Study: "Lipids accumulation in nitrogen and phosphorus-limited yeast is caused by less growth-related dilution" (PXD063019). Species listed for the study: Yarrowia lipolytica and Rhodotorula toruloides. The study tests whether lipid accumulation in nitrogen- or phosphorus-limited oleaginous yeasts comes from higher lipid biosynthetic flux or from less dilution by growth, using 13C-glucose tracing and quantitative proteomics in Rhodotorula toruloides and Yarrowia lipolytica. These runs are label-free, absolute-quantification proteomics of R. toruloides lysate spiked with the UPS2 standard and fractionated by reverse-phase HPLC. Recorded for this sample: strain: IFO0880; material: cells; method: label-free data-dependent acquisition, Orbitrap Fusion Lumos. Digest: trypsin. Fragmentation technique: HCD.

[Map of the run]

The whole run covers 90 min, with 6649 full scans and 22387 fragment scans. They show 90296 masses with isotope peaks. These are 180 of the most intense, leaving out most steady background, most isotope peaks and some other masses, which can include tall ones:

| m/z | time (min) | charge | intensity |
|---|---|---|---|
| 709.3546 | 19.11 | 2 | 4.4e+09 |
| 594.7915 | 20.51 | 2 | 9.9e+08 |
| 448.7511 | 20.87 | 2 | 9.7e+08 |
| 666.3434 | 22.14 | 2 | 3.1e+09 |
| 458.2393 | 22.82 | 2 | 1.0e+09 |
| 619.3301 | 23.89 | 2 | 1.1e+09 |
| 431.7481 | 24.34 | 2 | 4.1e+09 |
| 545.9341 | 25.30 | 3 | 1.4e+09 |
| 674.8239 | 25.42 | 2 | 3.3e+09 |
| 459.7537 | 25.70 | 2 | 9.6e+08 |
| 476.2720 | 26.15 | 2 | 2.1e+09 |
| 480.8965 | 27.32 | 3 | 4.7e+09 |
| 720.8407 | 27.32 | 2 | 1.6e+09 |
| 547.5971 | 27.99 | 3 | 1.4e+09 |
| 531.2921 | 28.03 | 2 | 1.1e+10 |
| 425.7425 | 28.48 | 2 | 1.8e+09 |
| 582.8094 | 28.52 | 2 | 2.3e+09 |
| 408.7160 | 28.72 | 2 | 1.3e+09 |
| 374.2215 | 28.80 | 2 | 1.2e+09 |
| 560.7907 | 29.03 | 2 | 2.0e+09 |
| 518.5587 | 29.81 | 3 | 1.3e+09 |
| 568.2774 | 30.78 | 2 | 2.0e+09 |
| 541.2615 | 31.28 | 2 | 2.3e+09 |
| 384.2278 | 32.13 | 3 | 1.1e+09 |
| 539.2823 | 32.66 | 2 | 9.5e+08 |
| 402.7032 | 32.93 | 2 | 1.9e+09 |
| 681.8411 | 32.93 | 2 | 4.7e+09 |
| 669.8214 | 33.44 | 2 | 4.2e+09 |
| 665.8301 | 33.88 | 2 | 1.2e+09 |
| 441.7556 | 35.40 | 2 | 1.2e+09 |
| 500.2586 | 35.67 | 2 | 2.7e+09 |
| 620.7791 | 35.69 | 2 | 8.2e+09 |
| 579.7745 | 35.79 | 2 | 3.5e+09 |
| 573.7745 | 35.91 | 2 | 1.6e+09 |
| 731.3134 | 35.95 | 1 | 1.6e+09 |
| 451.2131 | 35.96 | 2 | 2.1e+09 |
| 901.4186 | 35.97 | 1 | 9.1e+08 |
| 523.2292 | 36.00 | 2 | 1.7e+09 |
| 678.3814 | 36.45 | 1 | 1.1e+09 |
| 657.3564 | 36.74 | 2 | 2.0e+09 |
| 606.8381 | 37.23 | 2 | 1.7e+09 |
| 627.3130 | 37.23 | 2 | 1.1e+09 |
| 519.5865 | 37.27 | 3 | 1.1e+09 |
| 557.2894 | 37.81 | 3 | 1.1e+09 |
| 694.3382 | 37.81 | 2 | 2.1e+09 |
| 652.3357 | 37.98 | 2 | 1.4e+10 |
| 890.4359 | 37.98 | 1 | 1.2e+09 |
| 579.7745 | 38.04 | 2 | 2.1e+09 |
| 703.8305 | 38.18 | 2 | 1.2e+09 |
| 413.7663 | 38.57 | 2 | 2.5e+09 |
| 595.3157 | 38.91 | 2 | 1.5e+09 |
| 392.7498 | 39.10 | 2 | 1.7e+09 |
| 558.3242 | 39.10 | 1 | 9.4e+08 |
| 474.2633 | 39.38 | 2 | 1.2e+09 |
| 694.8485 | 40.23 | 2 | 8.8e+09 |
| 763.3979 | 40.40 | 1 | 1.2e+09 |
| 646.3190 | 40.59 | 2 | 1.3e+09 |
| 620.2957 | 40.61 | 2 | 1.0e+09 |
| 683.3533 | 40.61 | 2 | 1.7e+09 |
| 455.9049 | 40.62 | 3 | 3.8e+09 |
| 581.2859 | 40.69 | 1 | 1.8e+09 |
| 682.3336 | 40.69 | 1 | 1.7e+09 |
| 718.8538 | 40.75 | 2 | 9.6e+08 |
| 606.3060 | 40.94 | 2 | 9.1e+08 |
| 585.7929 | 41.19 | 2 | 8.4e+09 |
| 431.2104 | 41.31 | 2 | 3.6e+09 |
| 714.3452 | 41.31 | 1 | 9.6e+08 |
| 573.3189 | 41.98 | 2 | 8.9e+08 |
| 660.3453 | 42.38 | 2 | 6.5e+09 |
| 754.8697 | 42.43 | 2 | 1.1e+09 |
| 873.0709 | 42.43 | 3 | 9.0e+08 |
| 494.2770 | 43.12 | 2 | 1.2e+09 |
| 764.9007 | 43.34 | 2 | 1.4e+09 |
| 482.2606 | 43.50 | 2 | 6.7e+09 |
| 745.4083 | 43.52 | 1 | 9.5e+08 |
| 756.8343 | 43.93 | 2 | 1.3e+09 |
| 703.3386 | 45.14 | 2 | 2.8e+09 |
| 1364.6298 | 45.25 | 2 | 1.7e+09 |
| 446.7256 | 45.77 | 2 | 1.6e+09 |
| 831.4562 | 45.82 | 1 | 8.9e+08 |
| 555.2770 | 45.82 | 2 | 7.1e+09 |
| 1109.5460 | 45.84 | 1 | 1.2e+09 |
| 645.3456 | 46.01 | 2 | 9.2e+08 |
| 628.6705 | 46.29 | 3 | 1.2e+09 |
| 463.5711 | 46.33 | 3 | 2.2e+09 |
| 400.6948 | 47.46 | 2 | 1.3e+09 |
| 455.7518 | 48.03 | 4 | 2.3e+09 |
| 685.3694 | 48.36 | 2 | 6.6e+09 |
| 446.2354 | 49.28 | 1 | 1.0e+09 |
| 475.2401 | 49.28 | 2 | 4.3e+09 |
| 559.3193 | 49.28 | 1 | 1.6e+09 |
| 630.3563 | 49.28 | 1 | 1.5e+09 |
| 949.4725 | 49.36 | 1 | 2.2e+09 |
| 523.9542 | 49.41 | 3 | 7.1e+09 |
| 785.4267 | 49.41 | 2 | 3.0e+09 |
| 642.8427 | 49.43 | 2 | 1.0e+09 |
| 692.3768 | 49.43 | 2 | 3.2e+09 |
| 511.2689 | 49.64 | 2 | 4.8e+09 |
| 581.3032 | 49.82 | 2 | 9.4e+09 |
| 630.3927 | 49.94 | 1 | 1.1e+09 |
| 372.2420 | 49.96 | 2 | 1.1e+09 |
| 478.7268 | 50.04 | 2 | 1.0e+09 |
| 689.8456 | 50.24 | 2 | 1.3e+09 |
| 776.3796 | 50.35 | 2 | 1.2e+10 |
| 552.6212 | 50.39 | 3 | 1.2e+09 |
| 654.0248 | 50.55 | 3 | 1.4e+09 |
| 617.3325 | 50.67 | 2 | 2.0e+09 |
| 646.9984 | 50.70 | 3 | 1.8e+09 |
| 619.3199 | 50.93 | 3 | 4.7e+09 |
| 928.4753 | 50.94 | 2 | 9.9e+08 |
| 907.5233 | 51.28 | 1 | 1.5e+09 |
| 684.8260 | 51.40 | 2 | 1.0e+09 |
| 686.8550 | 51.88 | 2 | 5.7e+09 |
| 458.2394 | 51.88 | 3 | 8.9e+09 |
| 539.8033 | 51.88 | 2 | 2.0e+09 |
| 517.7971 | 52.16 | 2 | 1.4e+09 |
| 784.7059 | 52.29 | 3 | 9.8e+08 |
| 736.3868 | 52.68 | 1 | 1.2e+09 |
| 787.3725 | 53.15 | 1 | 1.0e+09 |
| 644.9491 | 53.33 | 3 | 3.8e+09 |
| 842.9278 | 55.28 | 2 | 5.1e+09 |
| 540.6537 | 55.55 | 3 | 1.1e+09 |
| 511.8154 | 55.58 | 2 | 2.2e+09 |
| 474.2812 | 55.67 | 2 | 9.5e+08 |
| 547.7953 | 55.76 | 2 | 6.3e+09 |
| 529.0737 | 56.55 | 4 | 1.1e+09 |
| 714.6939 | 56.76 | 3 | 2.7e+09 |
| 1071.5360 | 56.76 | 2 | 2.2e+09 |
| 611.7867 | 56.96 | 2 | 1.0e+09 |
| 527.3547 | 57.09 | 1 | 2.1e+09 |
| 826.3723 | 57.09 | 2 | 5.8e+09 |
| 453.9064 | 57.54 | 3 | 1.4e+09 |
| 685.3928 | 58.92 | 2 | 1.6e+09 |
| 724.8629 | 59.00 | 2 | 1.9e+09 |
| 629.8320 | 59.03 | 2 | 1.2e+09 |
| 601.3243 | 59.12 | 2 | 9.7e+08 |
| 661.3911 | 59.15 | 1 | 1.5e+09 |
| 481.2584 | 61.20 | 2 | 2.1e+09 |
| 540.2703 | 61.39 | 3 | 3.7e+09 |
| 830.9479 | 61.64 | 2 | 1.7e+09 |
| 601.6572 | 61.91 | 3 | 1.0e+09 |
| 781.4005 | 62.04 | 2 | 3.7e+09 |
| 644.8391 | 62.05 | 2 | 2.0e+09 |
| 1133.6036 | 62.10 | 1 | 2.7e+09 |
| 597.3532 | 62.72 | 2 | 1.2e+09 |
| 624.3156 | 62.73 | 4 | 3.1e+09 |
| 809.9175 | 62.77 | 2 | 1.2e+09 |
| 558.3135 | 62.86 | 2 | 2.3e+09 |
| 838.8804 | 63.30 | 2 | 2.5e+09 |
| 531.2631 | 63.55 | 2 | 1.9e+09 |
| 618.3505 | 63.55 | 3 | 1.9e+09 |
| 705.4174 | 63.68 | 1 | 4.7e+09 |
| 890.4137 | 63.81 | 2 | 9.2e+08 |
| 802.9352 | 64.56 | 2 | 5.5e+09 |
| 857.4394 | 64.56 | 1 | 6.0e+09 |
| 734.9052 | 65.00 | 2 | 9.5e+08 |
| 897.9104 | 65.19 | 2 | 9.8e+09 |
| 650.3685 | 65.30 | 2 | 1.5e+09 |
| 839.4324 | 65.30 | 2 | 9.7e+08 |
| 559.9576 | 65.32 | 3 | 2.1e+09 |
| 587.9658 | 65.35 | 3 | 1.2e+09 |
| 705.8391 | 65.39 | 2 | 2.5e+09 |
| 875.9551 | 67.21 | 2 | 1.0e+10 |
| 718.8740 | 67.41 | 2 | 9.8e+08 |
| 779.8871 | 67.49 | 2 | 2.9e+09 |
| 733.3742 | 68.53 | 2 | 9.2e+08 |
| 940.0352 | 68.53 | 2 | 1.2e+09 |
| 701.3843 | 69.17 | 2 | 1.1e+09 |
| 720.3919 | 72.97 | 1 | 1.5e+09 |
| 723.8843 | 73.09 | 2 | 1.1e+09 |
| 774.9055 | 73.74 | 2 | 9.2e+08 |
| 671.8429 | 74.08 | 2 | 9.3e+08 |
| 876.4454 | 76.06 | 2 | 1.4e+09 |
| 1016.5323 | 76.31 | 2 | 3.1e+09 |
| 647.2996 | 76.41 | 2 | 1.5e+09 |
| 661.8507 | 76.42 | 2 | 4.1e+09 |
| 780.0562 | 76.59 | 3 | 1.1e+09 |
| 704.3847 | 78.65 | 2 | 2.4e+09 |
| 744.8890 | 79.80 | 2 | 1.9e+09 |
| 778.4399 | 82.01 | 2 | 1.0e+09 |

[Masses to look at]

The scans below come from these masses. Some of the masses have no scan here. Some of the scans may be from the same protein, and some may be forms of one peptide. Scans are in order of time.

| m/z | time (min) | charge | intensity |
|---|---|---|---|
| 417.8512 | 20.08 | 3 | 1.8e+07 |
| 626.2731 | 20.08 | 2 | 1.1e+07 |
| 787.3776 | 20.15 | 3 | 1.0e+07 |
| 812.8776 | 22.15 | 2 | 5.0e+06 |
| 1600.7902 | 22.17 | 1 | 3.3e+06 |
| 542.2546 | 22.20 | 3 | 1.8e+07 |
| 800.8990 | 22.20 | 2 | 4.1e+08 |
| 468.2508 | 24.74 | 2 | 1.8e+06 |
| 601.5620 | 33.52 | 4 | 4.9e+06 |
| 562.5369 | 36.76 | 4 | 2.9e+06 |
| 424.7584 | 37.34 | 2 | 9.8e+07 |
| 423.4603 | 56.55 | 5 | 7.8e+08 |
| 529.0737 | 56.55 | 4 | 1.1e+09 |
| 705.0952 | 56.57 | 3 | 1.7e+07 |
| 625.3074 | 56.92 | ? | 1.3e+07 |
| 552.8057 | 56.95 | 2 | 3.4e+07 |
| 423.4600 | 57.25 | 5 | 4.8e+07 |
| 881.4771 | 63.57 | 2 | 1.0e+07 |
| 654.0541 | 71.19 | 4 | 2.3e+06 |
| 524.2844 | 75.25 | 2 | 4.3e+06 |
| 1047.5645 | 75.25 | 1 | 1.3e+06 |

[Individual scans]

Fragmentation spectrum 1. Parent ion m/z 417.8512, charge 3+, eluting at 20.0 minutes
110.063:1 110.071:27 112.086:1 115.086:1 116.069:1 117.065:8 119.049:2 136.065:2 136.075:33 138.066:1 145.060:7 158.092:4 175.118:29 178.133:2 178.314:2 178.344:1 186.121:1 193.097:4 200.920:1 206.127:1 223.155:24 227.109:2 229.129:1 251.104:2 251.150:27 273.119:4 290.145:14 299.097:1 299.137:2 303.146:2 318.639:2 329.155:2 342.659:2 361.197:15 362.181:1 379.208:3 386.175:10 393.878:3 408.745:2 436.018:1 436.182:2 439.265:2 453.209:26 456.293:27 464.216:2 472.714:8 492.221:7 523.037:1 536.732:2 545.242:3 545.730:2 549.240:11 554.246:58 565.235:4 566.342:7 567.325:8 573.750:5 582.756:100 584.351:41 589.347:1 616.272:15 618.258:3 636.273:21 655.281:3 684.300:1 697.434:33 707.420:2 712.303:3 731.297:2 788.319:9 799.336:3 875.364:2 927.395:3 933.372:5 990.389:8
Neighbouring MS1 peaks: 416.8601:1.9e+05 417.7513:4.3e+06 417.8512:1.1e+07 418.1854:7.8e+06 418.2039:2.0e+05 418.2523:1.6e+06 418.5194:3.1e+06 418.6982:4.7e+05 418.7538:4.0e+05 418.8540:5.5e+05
Labelled peaks: y1 +R 175.12; y2 +D 290.15; y3 +Y 453.21; y3(2+) 227.11; y4 +Y 616.27; y5 +D 731.30; y6 +G 788.32; y7(2+) +R 472.71; y8(2+) +Y 554.25; y9(2+) +G 582.76; b2 +SG 145.06; b6 636.27; b6(2+) 318.64; b7 +Y 799.34; y1-NH3 158.09; y2-NH3 273.12; y3-NH3 436.18; y7-NH3 927.40; y8-H2O(2+) 545.24; y8-NH3(2+) 545.73; y9-H2O(2+) 573.75; b6-H2O 618.26; a2 117.07; int RGD 329.16; int YRGD 492.22; R-NH3 immonium 112.09; Y immonium 136.08
Candidates, best first:
1) SGYRGDYYDR - near certain, 99%

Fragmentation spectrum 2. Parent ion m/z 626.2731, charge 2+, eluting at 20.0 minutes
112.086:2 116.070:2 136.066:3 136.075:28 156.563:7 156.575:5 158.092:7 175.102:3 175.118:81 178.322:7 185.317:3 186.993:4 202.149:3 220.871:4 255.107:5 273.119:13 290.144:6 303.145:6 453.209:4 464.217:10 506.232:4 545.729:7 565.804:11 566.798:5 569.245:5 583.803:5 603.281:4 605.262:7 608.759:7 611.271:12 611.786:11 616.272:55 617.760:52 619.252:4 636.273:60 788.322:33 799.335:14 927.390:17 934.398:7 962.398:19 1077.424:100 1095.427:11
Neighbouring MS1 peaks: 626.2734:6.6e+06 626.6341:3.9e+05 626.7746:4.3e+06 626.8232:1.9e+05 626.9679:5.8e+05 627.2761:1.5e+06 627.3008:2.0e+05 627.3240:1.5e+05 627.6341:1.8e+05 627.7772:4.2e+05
Same neutral mass as scan 1, in a different charge state and at about the same time. Shared peaks include that scan's b6, b7, y1, y2, y3, y4 and y6.
Labelled peaks: y1 +R 175.12; y2 +D 290.14; y3 +Y 453.21; y4 +Y 616.27; y6 +GD 788.32; b6 636.27; b7 +Y 799.34; b8 +Y 962.40; b9 +D 1077.42; y1-NH3 158.09; y2-NH3 273.12; y7-NH3 927.39; y8-NH3(2+) 545.73; b6-NH3 619.25; a8 934.40; parent-NH3(2+) 617.76; R-NH3 immonium 112.09; Y immonium 136.08
Candidates, best first:
1) SGYRGDYYDR - near certain, 99%

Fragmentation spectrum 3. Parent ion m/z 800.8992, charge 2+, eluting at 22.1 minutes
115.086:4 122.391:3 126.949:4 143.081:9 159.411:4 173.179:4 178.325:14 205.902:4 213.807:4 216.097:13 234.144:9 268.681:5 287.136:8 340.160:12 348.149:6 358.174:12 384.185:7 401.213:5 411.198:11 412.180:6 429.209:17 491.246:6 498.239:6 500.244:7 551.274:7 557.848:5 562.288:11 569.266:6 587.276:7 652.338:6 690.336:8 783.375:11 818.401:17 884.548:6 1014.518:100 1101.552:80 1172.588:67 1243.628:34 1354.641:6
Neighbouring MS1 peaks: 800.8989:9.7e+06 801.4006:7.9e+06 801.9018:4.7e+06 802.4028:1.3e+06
Labelled peaks: y2 +SK 234.14; y4 +QE 491.25; y5 +A 562.29; y6 +Q 690.34; y7 +Q 818.40; y9 +PV 1014.52; y10 +S 1101.55; y10(2+) 551.27; y11 +A 1172.59; y12 +A 1243.63; b2 +AA 143.08; b4 +SQ 358.17; b5 +A 429.21; b6 +A 500.24; b7 +S 587.28; y13-NH3 1354.64; b4-H2O 340.16; b5-H2O 411.20; b5-NH3 412.18; b7-H2O 569.27; a2 115.09; a5 401.21; int SQ 216.10; int ASQ 287.14; int PVQQAQ 652.34
Candidates, best first:
1) AASQAASPVQQAQESK - near certain, 99%

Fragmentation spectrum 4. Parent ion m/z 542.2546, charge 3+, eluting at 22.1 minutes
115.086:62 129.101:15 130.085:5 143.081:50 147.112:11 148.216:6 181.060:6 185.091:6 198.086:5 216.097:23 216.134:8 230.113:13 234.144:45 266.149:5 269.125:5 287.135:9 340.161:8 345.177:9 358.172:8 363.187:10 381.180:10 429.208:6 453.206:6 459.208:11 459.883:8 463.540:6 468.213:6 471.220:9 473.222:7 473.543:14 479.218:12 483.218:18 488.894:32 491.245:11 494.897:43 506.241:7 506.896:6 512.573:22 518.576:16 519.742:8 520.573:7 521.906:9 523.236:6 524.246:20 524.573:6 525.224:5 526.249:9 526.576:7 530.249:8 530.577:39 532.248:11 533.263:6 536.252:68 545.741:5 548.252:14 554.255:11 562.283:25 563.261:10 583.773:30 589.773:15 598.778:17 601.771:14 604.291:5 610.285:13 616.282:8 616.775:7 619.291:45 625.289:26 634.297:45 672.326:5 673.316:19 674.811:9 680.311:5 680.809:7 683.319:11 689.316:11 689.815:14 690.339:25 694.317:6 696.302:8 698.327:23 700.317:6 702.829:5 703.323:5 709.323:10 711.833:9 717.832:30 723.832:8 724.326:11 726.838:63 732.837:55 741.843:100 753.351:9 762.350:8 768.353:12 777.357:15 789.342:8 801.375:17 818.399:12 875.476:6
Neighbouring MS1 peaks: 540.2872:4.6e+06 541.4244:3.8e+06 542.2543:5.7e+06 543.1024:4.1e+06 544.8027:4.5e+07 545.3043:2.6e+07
Labelled peaks: none made
Candidates, best first: no confident match

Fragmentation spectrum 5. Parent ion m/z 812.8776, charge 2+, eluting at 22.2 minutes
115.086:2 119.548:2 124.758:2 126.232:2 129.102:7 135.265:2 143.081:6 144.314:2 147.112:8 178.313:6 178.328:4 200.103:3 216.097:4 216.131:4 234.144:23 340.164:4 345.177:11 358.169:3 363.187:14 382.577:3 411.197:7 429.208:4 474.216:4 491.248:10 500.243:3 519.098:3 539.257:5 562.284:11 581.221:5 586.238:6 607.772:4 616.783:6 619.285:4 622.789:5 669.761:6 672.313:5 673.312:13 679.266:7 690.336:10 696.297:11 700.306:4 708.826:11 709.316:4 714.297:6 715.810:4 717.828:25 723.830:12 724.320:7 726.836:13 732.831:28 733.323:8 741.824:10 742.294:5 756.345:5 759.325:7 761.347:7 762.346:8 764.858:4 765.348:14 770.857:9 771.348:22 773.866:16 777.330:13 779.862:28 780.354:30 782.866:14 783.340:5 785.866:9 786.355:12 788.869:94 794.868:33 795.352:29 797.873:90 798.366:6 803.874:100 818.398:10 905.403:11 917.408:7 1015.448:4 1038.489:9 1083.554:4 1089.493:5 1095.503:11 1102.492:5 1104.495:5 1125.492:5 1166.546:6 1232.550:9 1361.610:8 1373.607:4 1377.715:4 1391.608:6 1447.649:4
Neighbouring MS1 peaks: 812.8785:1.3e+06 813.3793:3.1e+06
Labelled peaks: none made
Candidates, best first: unidentified

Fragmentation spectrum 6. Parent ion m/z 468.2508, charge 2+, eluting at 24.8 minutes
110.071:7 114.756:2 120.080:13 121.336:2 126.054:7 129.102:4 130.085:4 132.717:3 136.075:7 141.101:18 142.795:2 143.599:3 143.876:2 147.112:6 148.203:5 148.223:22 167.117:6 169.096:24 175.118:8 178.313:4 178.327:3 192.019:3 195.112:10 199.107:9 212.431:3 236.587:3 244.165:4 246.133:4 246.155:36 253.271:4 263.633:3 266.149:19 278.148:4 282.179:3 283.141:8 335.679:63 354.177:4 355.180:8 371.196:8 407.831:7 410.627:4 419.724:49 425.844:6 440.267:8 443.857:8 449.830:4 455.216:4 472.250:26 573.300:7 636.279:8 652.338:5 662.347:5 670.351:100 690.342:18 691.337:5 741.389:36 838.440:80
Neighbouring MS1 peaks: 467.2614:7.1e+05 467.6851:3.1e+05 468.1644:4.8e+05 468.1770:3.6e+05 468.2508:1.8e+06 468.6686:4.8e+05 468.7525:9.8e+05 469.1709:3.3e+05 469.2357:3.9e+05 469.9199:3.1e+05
Labelled peaks: y1 +R 175.12; y2 +A 246.16; y4 +PE 472.25; y5 +T 573.30; y6 +P 670.35; y6(2+) 335.68; y7 +A 741.39; y7(2+) 371.20; y8 +P 838.44; y8(2+) 419.72; b2 +PP 195.11; b3 +A 266.15; b7 690.34; y5-H2O(2+) 278.15; y6-H2O 652.34; a2 167.12; a7 662.35; int PA-CO 141.10; int PA 169.10; int PT 199.11
Candidates, best first:
1) PPAPTPEAR - near certain, 99%

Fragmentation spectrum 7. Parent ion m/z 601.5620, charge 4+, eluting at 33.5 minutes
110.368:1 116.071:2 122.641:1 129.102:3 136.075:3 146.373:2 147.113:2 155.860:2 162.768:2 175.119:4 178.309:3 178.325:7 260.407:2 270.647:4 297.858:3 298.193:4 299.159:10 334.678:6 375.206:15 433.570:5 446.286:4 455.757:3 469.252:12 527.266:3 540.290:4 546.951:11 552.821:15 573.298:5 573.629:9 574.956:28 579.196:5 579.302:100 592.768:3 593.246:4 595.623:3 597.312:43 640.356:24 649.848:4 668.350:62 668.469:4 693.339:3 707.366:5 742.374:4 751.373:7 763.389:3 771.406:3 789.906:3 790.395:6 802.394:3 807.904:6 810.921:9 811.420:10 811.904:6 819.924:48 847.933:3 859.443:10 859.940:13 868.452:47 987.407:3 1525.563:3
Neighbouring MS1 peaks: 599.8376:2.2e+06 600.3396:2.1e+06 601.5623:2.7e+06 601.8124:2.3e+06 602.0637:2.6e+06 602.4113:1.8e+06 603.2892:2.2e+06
Labelled peaks: y1 +R 175.12; y7(2+) 446.29; y7(3+) 297.86; y10(2+) +EYD 649.85; y10(3+) 433.57; y11(2+) +D 707.37; y13(2+) +PQ 819.92; y13(3+) 546.95; y14(2+) +P 868.45; y14(3+) 579.30; b5 469.25; b6 +A 540.29; b6(2+) 270.65; b7 +G 597.31; b7(2+) 299.16; b8 +A 668.35; b8(2+) 334.68; y13-H2O(2+) 810.92; y14-H2O(2+) 859.44; y14-NH3(2+) 859.94; a8 640.36; Y immonium 136.08; y13-H2O(2+) M+1 811.42
Candidates, best first:
1) RAPSGAGAPPQDEYDRLPPRPR - very likely, 90%

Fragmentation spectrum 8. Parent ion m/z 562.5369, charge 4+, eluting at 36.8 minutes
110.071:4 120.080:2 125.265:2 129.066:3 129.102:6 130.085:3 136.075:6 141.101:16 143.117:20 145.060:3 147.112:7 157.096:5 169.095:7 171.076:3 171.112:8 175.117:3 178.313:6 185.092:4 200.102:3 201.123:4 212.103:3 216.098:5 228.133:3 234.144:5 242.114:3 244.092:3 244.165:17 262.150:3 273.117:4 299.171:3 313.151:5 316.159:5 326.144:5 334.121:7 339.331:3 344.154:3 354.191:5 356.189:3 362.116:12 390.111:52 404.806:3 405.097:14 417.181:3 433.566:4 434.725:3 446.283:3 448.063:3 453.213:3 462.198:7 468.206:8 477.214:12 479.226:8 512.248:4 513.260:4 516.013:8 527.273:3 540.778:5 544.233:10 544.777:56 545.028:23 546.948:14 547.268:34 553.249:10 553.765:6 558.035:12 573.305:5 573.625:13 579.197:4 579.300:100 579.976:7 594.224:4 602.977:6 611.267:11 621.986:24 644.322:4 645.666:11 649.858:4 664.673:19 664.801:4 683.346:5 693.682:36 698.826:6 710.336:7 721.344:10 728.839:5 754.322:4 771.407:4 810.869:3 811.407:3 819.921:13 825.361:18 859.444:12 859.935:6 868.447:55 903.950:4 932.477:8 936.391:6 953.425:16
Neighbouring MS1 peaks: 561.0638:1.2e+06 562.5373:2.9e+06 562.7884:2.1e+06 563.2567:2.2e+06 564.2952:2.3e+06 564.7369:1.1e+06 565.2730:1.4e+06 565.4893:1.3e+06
Compared with scan 7, the neutral mass is about 156.10 Da lighter. The peaks in common include that scan's y1, y7(2+), y10(2+), y10(3+), y13(2+), y13(3+), y14(2+) and y14(3+). Shifted by that mass: that scan's b5 to 313.15 (b4 here), b8 to 512.25 (b7 here).
Labelled peaks: y1 +R 175.12; y7(2+) 446.28; y10(2+) +EYD 649.86; y10(3+) 433.57; y13(2+) +PQD 819.92; y13(3+) 546.95; y14(2+) +P 868.45; y14(3+) 579.30; y15(2+) +A 903.95; y15(3+) 602.98; y16(2+) +G 932.48; y16(3+) 621.99; y17(3+) +A 645.67; y18(3+) +G 664.67; y19(3+) +S 693.68; y20(4+) +P 544.78; b2 +AP 169.10; b4 +SG 313.15; b7 +AGA 512.25; y13-NH3(2+) 811.41; y14-H2O(2+) 859.44; y14-NH3(2+) 859.94; a2 141.10; a3 228.13; parent-H2O(4+) 558.04; int AGA 200.10; int SGA 216.10; int PSG 242.11; int SGAG 273.12; Y immonium 136.08; y20(4+) M+1 545.03
Candidates, best first:
1) APSGAGAPPQDEYDRLPPRPR - near certain, 99%

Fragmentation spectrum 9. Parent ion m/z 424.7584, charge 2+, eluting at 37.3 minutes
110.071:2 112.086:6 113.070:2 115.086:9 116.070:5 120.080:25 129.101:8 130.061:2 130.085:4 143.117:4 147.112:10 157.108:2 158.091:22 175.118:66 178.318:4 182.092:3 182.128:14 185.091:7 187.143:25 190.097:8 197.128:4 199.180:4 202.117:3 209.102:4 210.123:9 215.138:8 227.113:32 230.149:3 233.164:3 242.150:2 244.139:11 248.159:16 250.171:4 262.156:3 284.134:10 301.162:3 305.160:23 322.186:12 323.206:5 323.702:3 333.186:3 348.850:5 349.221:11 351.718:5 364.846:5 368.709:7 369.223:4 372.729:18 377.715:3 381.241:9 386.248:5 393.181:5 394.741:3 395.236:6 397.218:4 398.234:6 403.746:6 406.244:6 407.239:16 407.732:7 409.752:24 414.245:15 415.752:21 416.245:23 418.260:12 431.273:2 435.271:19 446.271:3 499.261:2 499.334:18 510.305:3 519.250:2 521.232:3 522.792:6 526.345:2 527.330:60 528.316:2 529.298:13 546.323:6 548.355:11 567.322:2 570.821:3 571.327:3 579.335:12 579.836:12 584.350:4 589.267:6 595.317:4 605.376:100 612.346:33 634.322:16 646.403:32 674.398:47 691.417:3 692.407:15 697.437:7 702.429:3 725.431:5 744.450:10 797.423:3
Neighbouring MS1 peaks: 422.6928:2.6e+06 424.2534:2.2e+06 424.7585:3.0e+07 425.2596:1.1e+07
Labelled peaks: y1 +R 175.12; y2 +F 322.19; y3 +L 435.27; y4 +L 548.36; y5 +G 605.38; y6(2+) +R 381.24; b2 +SR 244.14; b3 +G 301.16; b4 +L 414.25; b5 +L 527.33; b6 +F 674.40; y1-H2O 157.11; y1-NH3 158.09; y2-NH3 305.16; y6-NH3 744.45; y6-NH3(2+) 372.73; b2-NH3 227.11; b3-NH3 284.13; b4-NH3 397.22; b5-NH3 510.31; a4 386.25; a5 499.33; a6 646.40; parent-H2O(2+) 415.75; parent-NH3(2+) 416.25; R-NH3 immonium 112.09; F immonium 120.08
Candidates, best first:
1) SRGLLFR - very likely, 95%

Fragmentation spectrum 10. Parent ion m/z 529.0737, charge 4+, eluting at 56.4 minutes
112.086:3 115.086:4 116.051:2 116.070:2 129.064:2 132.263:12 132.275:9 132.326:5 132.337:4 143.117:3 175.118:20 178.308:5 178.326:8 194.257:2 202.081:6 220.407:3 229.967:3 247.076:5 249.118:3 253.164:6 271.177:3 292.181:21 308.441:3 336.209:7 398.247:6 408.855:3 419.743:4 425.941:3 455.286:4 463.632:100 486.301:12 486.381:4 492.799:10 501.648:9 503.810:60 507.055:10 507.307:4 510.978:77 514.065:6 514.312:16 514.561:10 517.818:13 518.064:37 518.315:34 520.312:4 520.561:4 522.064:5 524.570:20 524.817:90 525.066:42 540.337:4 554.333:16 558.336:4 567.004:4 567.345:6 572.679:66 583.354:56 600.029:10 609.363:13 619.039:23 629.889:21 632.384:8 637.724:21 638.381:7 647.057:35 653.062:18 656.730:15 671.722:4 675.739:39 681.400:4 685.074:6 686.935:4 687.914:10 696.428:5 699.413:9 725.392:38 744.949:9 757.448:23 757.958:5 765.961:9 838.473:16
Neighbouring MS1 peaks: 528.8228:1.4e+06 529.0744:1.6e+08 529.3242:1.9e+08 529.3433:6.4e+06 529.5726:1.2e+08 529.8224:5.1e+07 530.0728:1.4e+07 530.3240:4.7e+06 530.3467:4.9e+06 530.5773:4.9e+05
Labelled peaks: y1 +R 175.12; y4 +PTI 486.30; y5 +P 583.35; y5(2+) 292.18; y8(2+) +AVR 455.29; y9(2+) +P 503.81; y9(3+) 336.21; y11(3+) +LR 425.94; y12(3+) +L 463.63; y15(3+) +PTE 572.68; b2 +AG 129.06; b4 +LR 398.25; b7 +PTE 725.39; b8 +L 838.47; b8(2+) 419.74; b10(2+) +LR 554.33; b12(2+) +PA 638.38; b13(2+) +V 687.91; b14(2+) +R 765.96; b14(3+) 510.98; b17(3+) +PPT 609.36; b18(3+) +I 647.06; y2-NH3 271.18; y11-NH3(2+) 629.89; b14-NH3(2+) 757.45; parent-H2O(4+) 524.57; parent-NH3(4+) 524.82; R-NH3 immonium 112.09; parent-NH3(4+) M+1 525.07
Candidates, best first:
1) AGLRPTELLRPAVRPPTIR - near certain, 99%

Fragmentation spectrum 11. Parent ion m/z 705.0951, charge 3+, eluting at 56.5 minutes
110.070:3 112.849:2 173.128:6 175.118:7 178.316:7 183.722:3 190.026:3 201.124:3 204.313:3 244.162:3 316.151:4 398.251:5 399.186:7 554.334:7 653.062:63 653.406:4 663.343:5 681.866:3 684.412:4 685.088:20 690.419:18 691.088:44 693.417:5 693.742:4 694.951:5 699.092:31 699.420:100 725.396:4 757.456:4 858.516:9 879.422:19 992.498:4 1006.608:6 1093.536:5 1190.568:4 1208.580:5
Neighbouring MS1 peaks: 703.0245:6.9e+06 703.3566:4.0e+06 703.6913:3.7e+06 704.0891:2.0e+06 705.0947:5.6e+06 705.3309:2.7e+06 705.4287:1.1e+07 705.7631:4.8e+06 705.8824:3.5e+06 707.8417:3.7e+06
Same neutral mass as scan 10, in a different charge state and at about the same time. Shared peaks include that scan's b4, b7, b10(2+) and y1.
Labelled peaks: y1 +R 175.12; y9 1006.61; y12(2+) +LLR 694.95; y15(2+) +PTE 858.52; b4 398.25; b7 +PTE 725.40; b10(2+) +LLR 554.33; b14-NH3(2+) 757.46; parent-H2O(3+) 699.09; parent-NH3(3+) 699.42
Candidates, best first:
1) AGLRPTELLRPAVRPPTIR - toss-up, 60%

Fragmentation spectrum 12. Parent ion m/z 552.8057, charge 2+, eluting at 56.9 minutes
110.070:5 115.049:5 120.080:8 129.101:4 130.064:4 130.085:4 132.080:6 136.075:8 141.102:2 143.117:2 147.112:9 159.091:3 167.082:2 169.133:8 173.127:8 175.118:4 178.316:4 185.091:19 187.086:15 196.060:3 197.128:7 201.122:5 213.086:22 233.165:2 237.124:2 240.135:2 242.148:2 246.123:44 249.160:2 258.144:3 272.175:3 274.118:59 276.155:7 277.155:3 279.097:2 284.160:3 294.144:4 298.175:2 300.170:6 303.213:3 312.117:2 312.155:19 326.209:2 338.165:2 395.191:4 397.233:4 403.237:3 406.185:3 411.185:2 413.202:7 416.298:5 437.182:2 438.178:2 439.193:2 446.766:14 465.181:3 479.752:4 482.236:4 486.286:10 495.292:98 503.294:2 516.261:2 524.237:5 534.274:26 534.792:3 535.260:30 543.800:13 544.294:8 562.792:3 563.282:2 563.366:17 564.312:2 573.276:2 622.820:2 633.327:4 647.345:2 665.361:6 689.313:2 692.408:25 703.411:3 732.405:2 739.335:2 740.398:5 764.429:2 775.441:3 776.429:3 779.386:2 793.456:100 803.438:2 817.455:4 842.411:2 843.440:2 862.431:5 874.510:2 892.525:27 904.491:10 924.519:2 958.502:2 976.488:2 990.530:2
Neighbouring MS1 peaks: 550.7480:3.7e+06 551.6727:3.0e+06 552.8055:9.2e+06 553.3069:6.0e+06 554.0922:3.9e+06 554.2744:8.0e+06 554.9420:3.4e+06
Labelled peaks: y1 +K 147.11; y2 +R 303.21; y3 +L 416.30; y4 +F 563.37; y5 +E 692.41; y6 +T 793.46; y6(2+) 397.23; y7 +V 892.53; y7(2+) 446.77; y8(2+) +P 495.29; b2 +DP 213.09; b3 +V 312.16; b4 +T 413.20; b6 +EF 689.31; b8 +LR 958.50; b8(2+) 479.75; y1-H2O 129.10; y1-NH3 130.09; y6-H2O 775.44; y6-NH3 776.43; y7-H2O 874.51; y8-H2O(2+) 486.29; b3-H2O 294.14; b4-H2O 395.19; b5-H2O 524.24; a2 185.09; a3 284.16; parent-H2O(2+) 543.80; parent-NH3(2+) 544.29; int PV-CO 169.13; int VT-CO 173.13; int PV 197.13; int VT 201.12; int PVT 298.18; F immonium 120.08
Candidates, best first:
1) DPVTEFLRK - near certain, 99%

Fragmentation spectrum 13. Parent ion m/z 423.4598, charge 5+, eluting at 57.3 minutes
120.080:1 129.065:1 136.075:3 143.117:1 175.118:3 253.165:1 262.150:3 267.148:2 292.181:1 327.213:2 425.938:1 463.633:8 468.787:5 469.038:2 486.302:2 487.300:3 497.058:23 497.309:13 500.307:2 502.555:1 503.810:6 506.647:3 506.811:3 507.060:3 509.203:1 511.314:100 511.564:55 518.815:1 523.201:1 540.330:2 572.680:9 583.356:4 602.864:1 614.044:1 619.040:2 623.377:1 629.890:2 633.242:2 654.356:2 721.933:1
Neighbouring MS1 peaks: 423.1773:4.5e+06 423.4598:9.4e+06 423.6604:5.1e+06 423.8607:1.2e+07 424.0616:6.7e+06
Same neutral mass as scan 10, in a different charge state. The peaks in common include that scan's y1, y4, y5, y5(2+), y9(2+), y11(3+), y12(3+) and y15(3+).
Labelled peaks: y1 +R 175.12; y4 +PTI 486.30; y5 +P 583.36; y5(2+) 292.18; y9(2+) 503.81; y11(3+) +LR 425.94; y12(3+) +L 463.63; y13(3+) +E 506.65; y14(3+) +T 540.33; y15(3+) +P 572.68; b2 +AG 129.07; b11(2+) 602.86; y11-NH3(2+) 629.89
Candidates, best first:
1) AGLRPTELLRPAVRPPTIR - near certain, 99%

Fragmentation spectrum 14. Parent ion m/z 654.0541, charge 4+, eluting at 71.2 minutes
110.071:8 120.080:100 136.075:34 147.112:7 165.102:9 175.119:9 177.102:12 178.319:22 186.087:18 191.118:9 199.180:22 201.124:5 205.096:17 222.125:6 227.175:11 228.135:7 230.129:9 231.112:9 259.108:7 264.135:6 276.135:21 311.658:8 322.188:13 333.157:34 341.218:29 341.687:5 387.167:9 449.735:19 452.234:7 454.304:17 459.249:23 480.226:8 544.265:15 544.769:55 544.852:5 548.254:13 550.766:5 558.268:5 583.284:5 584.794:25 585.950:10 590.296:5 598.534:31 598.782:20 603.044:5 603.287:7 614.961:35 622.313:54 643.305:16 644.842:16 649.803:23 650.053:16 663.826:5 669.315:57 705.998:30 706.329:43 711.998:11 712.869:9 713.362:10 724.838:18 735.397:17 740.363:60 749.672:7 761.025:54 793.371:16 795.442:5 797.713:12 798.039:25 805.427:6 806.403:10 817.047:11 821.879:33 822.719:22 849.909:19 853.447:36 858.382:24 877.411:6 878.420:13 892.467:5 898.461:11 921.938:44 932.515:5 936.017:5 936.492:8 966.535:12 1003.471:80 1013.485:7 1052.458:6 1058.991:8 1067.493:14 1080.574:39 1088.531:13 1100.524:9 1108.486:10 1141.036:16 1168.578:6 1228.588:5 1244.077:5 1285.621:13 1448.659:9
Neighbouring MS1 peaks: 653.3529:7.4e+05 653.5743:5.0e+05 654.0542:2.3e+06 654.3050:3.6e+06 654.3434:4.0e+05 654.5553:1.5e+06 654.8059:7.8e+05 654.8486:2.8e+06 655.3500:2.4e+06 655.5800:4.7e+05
Labelled peaks: y1 +R 175.12; y2 +F 322.19; y3 +H 459.25; y3(2+) 230.13; y4 +Y 622.31; y4(2+) 311.66; y5 +L 735.40; y6 +Y 898.46; y6(2+) 449.74; y7 +D 1013.49; y8 +S 1100.52; y8(2+) 550.77; y10 +GA 1228.59; y11(2+) +G 643.31; y12 +Y 1448.66; y12(2+) 724.84; y13(2+) +H 793.37; y14(2+) +G 821.88; y14(3+) 548.25; y15(2+) +I 878.42; y15(3+) 585.95; y16(2+) +S 921.94; y16(3+) 614.96; y17(2+) +Y 1003.47; y17(3+) 669.32; y18(2+) +Q 1067.49; y18(3+) 712.00; y19(2+) +F 1141.04; y19(3+) 761.03; y21(3+) +GQ 822.72; b2 +FG 205.10; b3 +Q 333.16; b4 +F 480.23; b7 +QYS 858.38; b10(2+) +IGH 583.28; y18-NH3(2+) 1058.99; a2 177.10; a4 452.23; parent-NH3(4+) 649.80; int GQ 186.09; int SI 201.12; int QF 276.14; H immonium 110.07; F immonium 120.08; Y immonium 136.08; parent-NH3(4+) M+1 650.05
Candidates, best first:
1) FGQFQYSIGHYGGASDYLYHFR - near certain, 99%

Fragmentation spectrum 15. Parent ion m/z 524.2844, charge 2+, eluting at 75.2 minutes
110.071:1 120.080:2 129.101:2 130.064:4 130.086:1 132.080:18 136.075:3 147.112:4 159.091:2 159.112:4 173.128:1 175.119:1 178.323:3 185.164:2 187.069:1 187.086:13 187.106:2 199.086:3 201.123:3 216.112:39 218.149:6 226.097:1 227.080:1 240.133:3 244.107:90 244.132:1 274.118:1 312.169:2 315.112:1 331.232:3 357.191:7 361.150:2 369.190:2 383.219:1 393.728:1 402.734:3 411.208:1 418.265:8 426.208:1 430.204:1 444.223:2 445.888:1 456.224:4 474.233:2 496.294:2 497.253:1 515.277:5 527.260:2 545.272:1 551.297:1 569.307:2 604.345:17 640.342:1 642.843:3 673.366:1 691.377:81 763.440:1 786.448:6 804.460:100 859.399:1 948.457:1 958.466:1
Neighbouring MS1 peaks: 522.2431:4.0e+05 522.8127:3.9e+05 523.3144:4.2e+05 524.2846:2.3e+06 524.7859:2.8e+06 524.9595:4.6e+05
Labelled peaks: y1 +K 147.11; y2 +A 218.15; y3 +I 331.23; y4 +S 418.27; y5 +W 604.35; y6 +S 691.38; y7 +L 804.46; y7(2+) 402.73; b2 +GW 244.11; b3 +L 357.19; b4 +S 444.22; y1-H2O 129.10; y1-NH3 130.09; y2-NH3 201.12; y6-H2O 673.37; y7-H2O 786.45; y7-H2O(2+) 393.73; b2-H2O 226.10; b4-H2O 426.21; a2 216.11; parent-H2O(2+) 515.28; int SW 274.12; int SWS 361.15; int LSWS 474.23; W immonium 159.09
Candidates, best first:
1) GWLSWSIAK - very likely, 95%
2) GWLSWTVAK - long shot, 5%
More than one sequence is compatible with the scan.

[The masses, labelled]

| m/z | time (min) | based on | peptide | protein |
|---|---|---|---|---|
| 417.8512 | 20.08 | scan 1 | SGYRGDYYDR | Eukaryotic translation initiation factor 3 subunit E (A0A0K3CI66) |
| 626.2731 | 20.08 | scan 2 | SGYRGDYYDR | Eukaryotic translation initiation factor 3 subunit E (A0A0K3CI66) |
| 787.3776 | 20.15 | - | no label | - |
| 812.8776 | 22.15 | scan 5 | no label | - |
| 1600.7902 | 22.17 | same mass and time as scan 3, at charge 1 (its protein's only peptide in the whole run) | AASQAASPVQQAQESK | Small ribosomal subunit protein mS23 (A0A0K3CA25) (rests on one peptide) |
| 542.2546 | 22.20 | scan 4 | no label | - |
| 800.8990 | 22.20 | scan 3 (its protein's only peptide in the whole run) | AASQAASPVQQAQESK | Small ribosomal subunit protein mS23 (A0A0K3CA25) (rests on one peptide) |
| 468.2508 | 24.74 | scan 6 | PPAPTPEAR | Eukaryotic translation initiation factor 3 subunit E (A0A0K3CI66) |
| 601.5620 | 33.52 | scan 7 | RAPSGAGAPPQDEYDRLPPRPR | Eukaryotic translation initiation factor 3 subunit E (A0A0K3CI66) |
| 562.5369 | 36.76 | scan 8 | APSGAGAPPQDEYDRLPPRPR | Eukaryotic translation initiation factor 3 subunit E (A0A0K3CI66) |
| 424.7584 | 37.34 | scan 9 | SRGLLFR | Eukaryotic translation initiation factor 3 subunit E (A0A0K3CI66) |
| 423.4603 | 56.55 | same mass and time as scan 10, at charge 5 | AGLRPTELLRPAVRPPTIR | BY PROTMAP: gi|472587440|gb|EMS24939.1| 60S ribosomal protein l13 [Rhodosporidium toruloides NP11] (A0A0K3CAL3) |
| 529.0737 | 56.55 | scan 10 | AGLRPTELLRPAVRPPTIR | BY PROTMAP: gi|472587440|gb|EMS24939.1| 60S ribosomal protein l13 [Rhodosporidium toruloides NP11] (A0A0K3CAL3) |
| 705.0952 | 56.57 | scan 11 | AGLRPTELLRPAVRPPTIR (uncertain) | BY PROTMAP: gi|472587440|gb|EMS24939.1| 60S ribosomal protein l13 [Rhodosporidium toruloides NP11] (A0A0K3CAL3), if the peptide is right |
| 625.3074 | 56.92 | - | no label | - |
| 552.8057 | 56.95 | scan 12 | DPVTEFLRK | Eukaryotic translation initiation factor 3 subunit E (A0A0K3CI66) |
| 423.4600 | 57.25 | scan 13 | AGLRPTELLRPAVRPPTIR | BY PROTMAP: gi|472587440|gb|EMS24939.1| 60S ribosomal protein l13 [Rhodosporidium toruloides NP11] (A0A0K3CAL3) |
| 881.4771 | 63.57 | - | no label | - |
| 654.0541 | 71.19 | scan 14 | FGQFQYSIGHYGGASDYLYHFR | Eukaryotic translation initiation factor 3 subunit E (A0A0K3CI66) |
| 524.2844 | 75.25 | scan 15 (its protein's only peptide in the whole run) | GWLSWSIAK | Mitochondrial outer membrane translocase complex, subunit Tom22 (A0A2S9ZXZ5) (rests on one peptide) |
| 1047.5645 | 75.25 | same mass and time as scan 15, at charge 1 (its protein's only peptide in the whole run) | GWLSWSIAK | Mitochondrial outer membrane translocase complex, subunit Tom22 (A0A2S9ZXZ5) (rests on one peptide) |

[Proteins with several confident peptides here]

- Scans 1, 2, 6, 7, 8, 9, 12 and 14: 7 peptides of Eukaryotic translation initiation factor 3 subunit E (FGENESH: predicted gene_5.312, A0A0K3CI66). These scans cover residues 20-41, 116-125, 404-412, 937-958, 1107-1115 and 1226-1232 of its 1306 residues.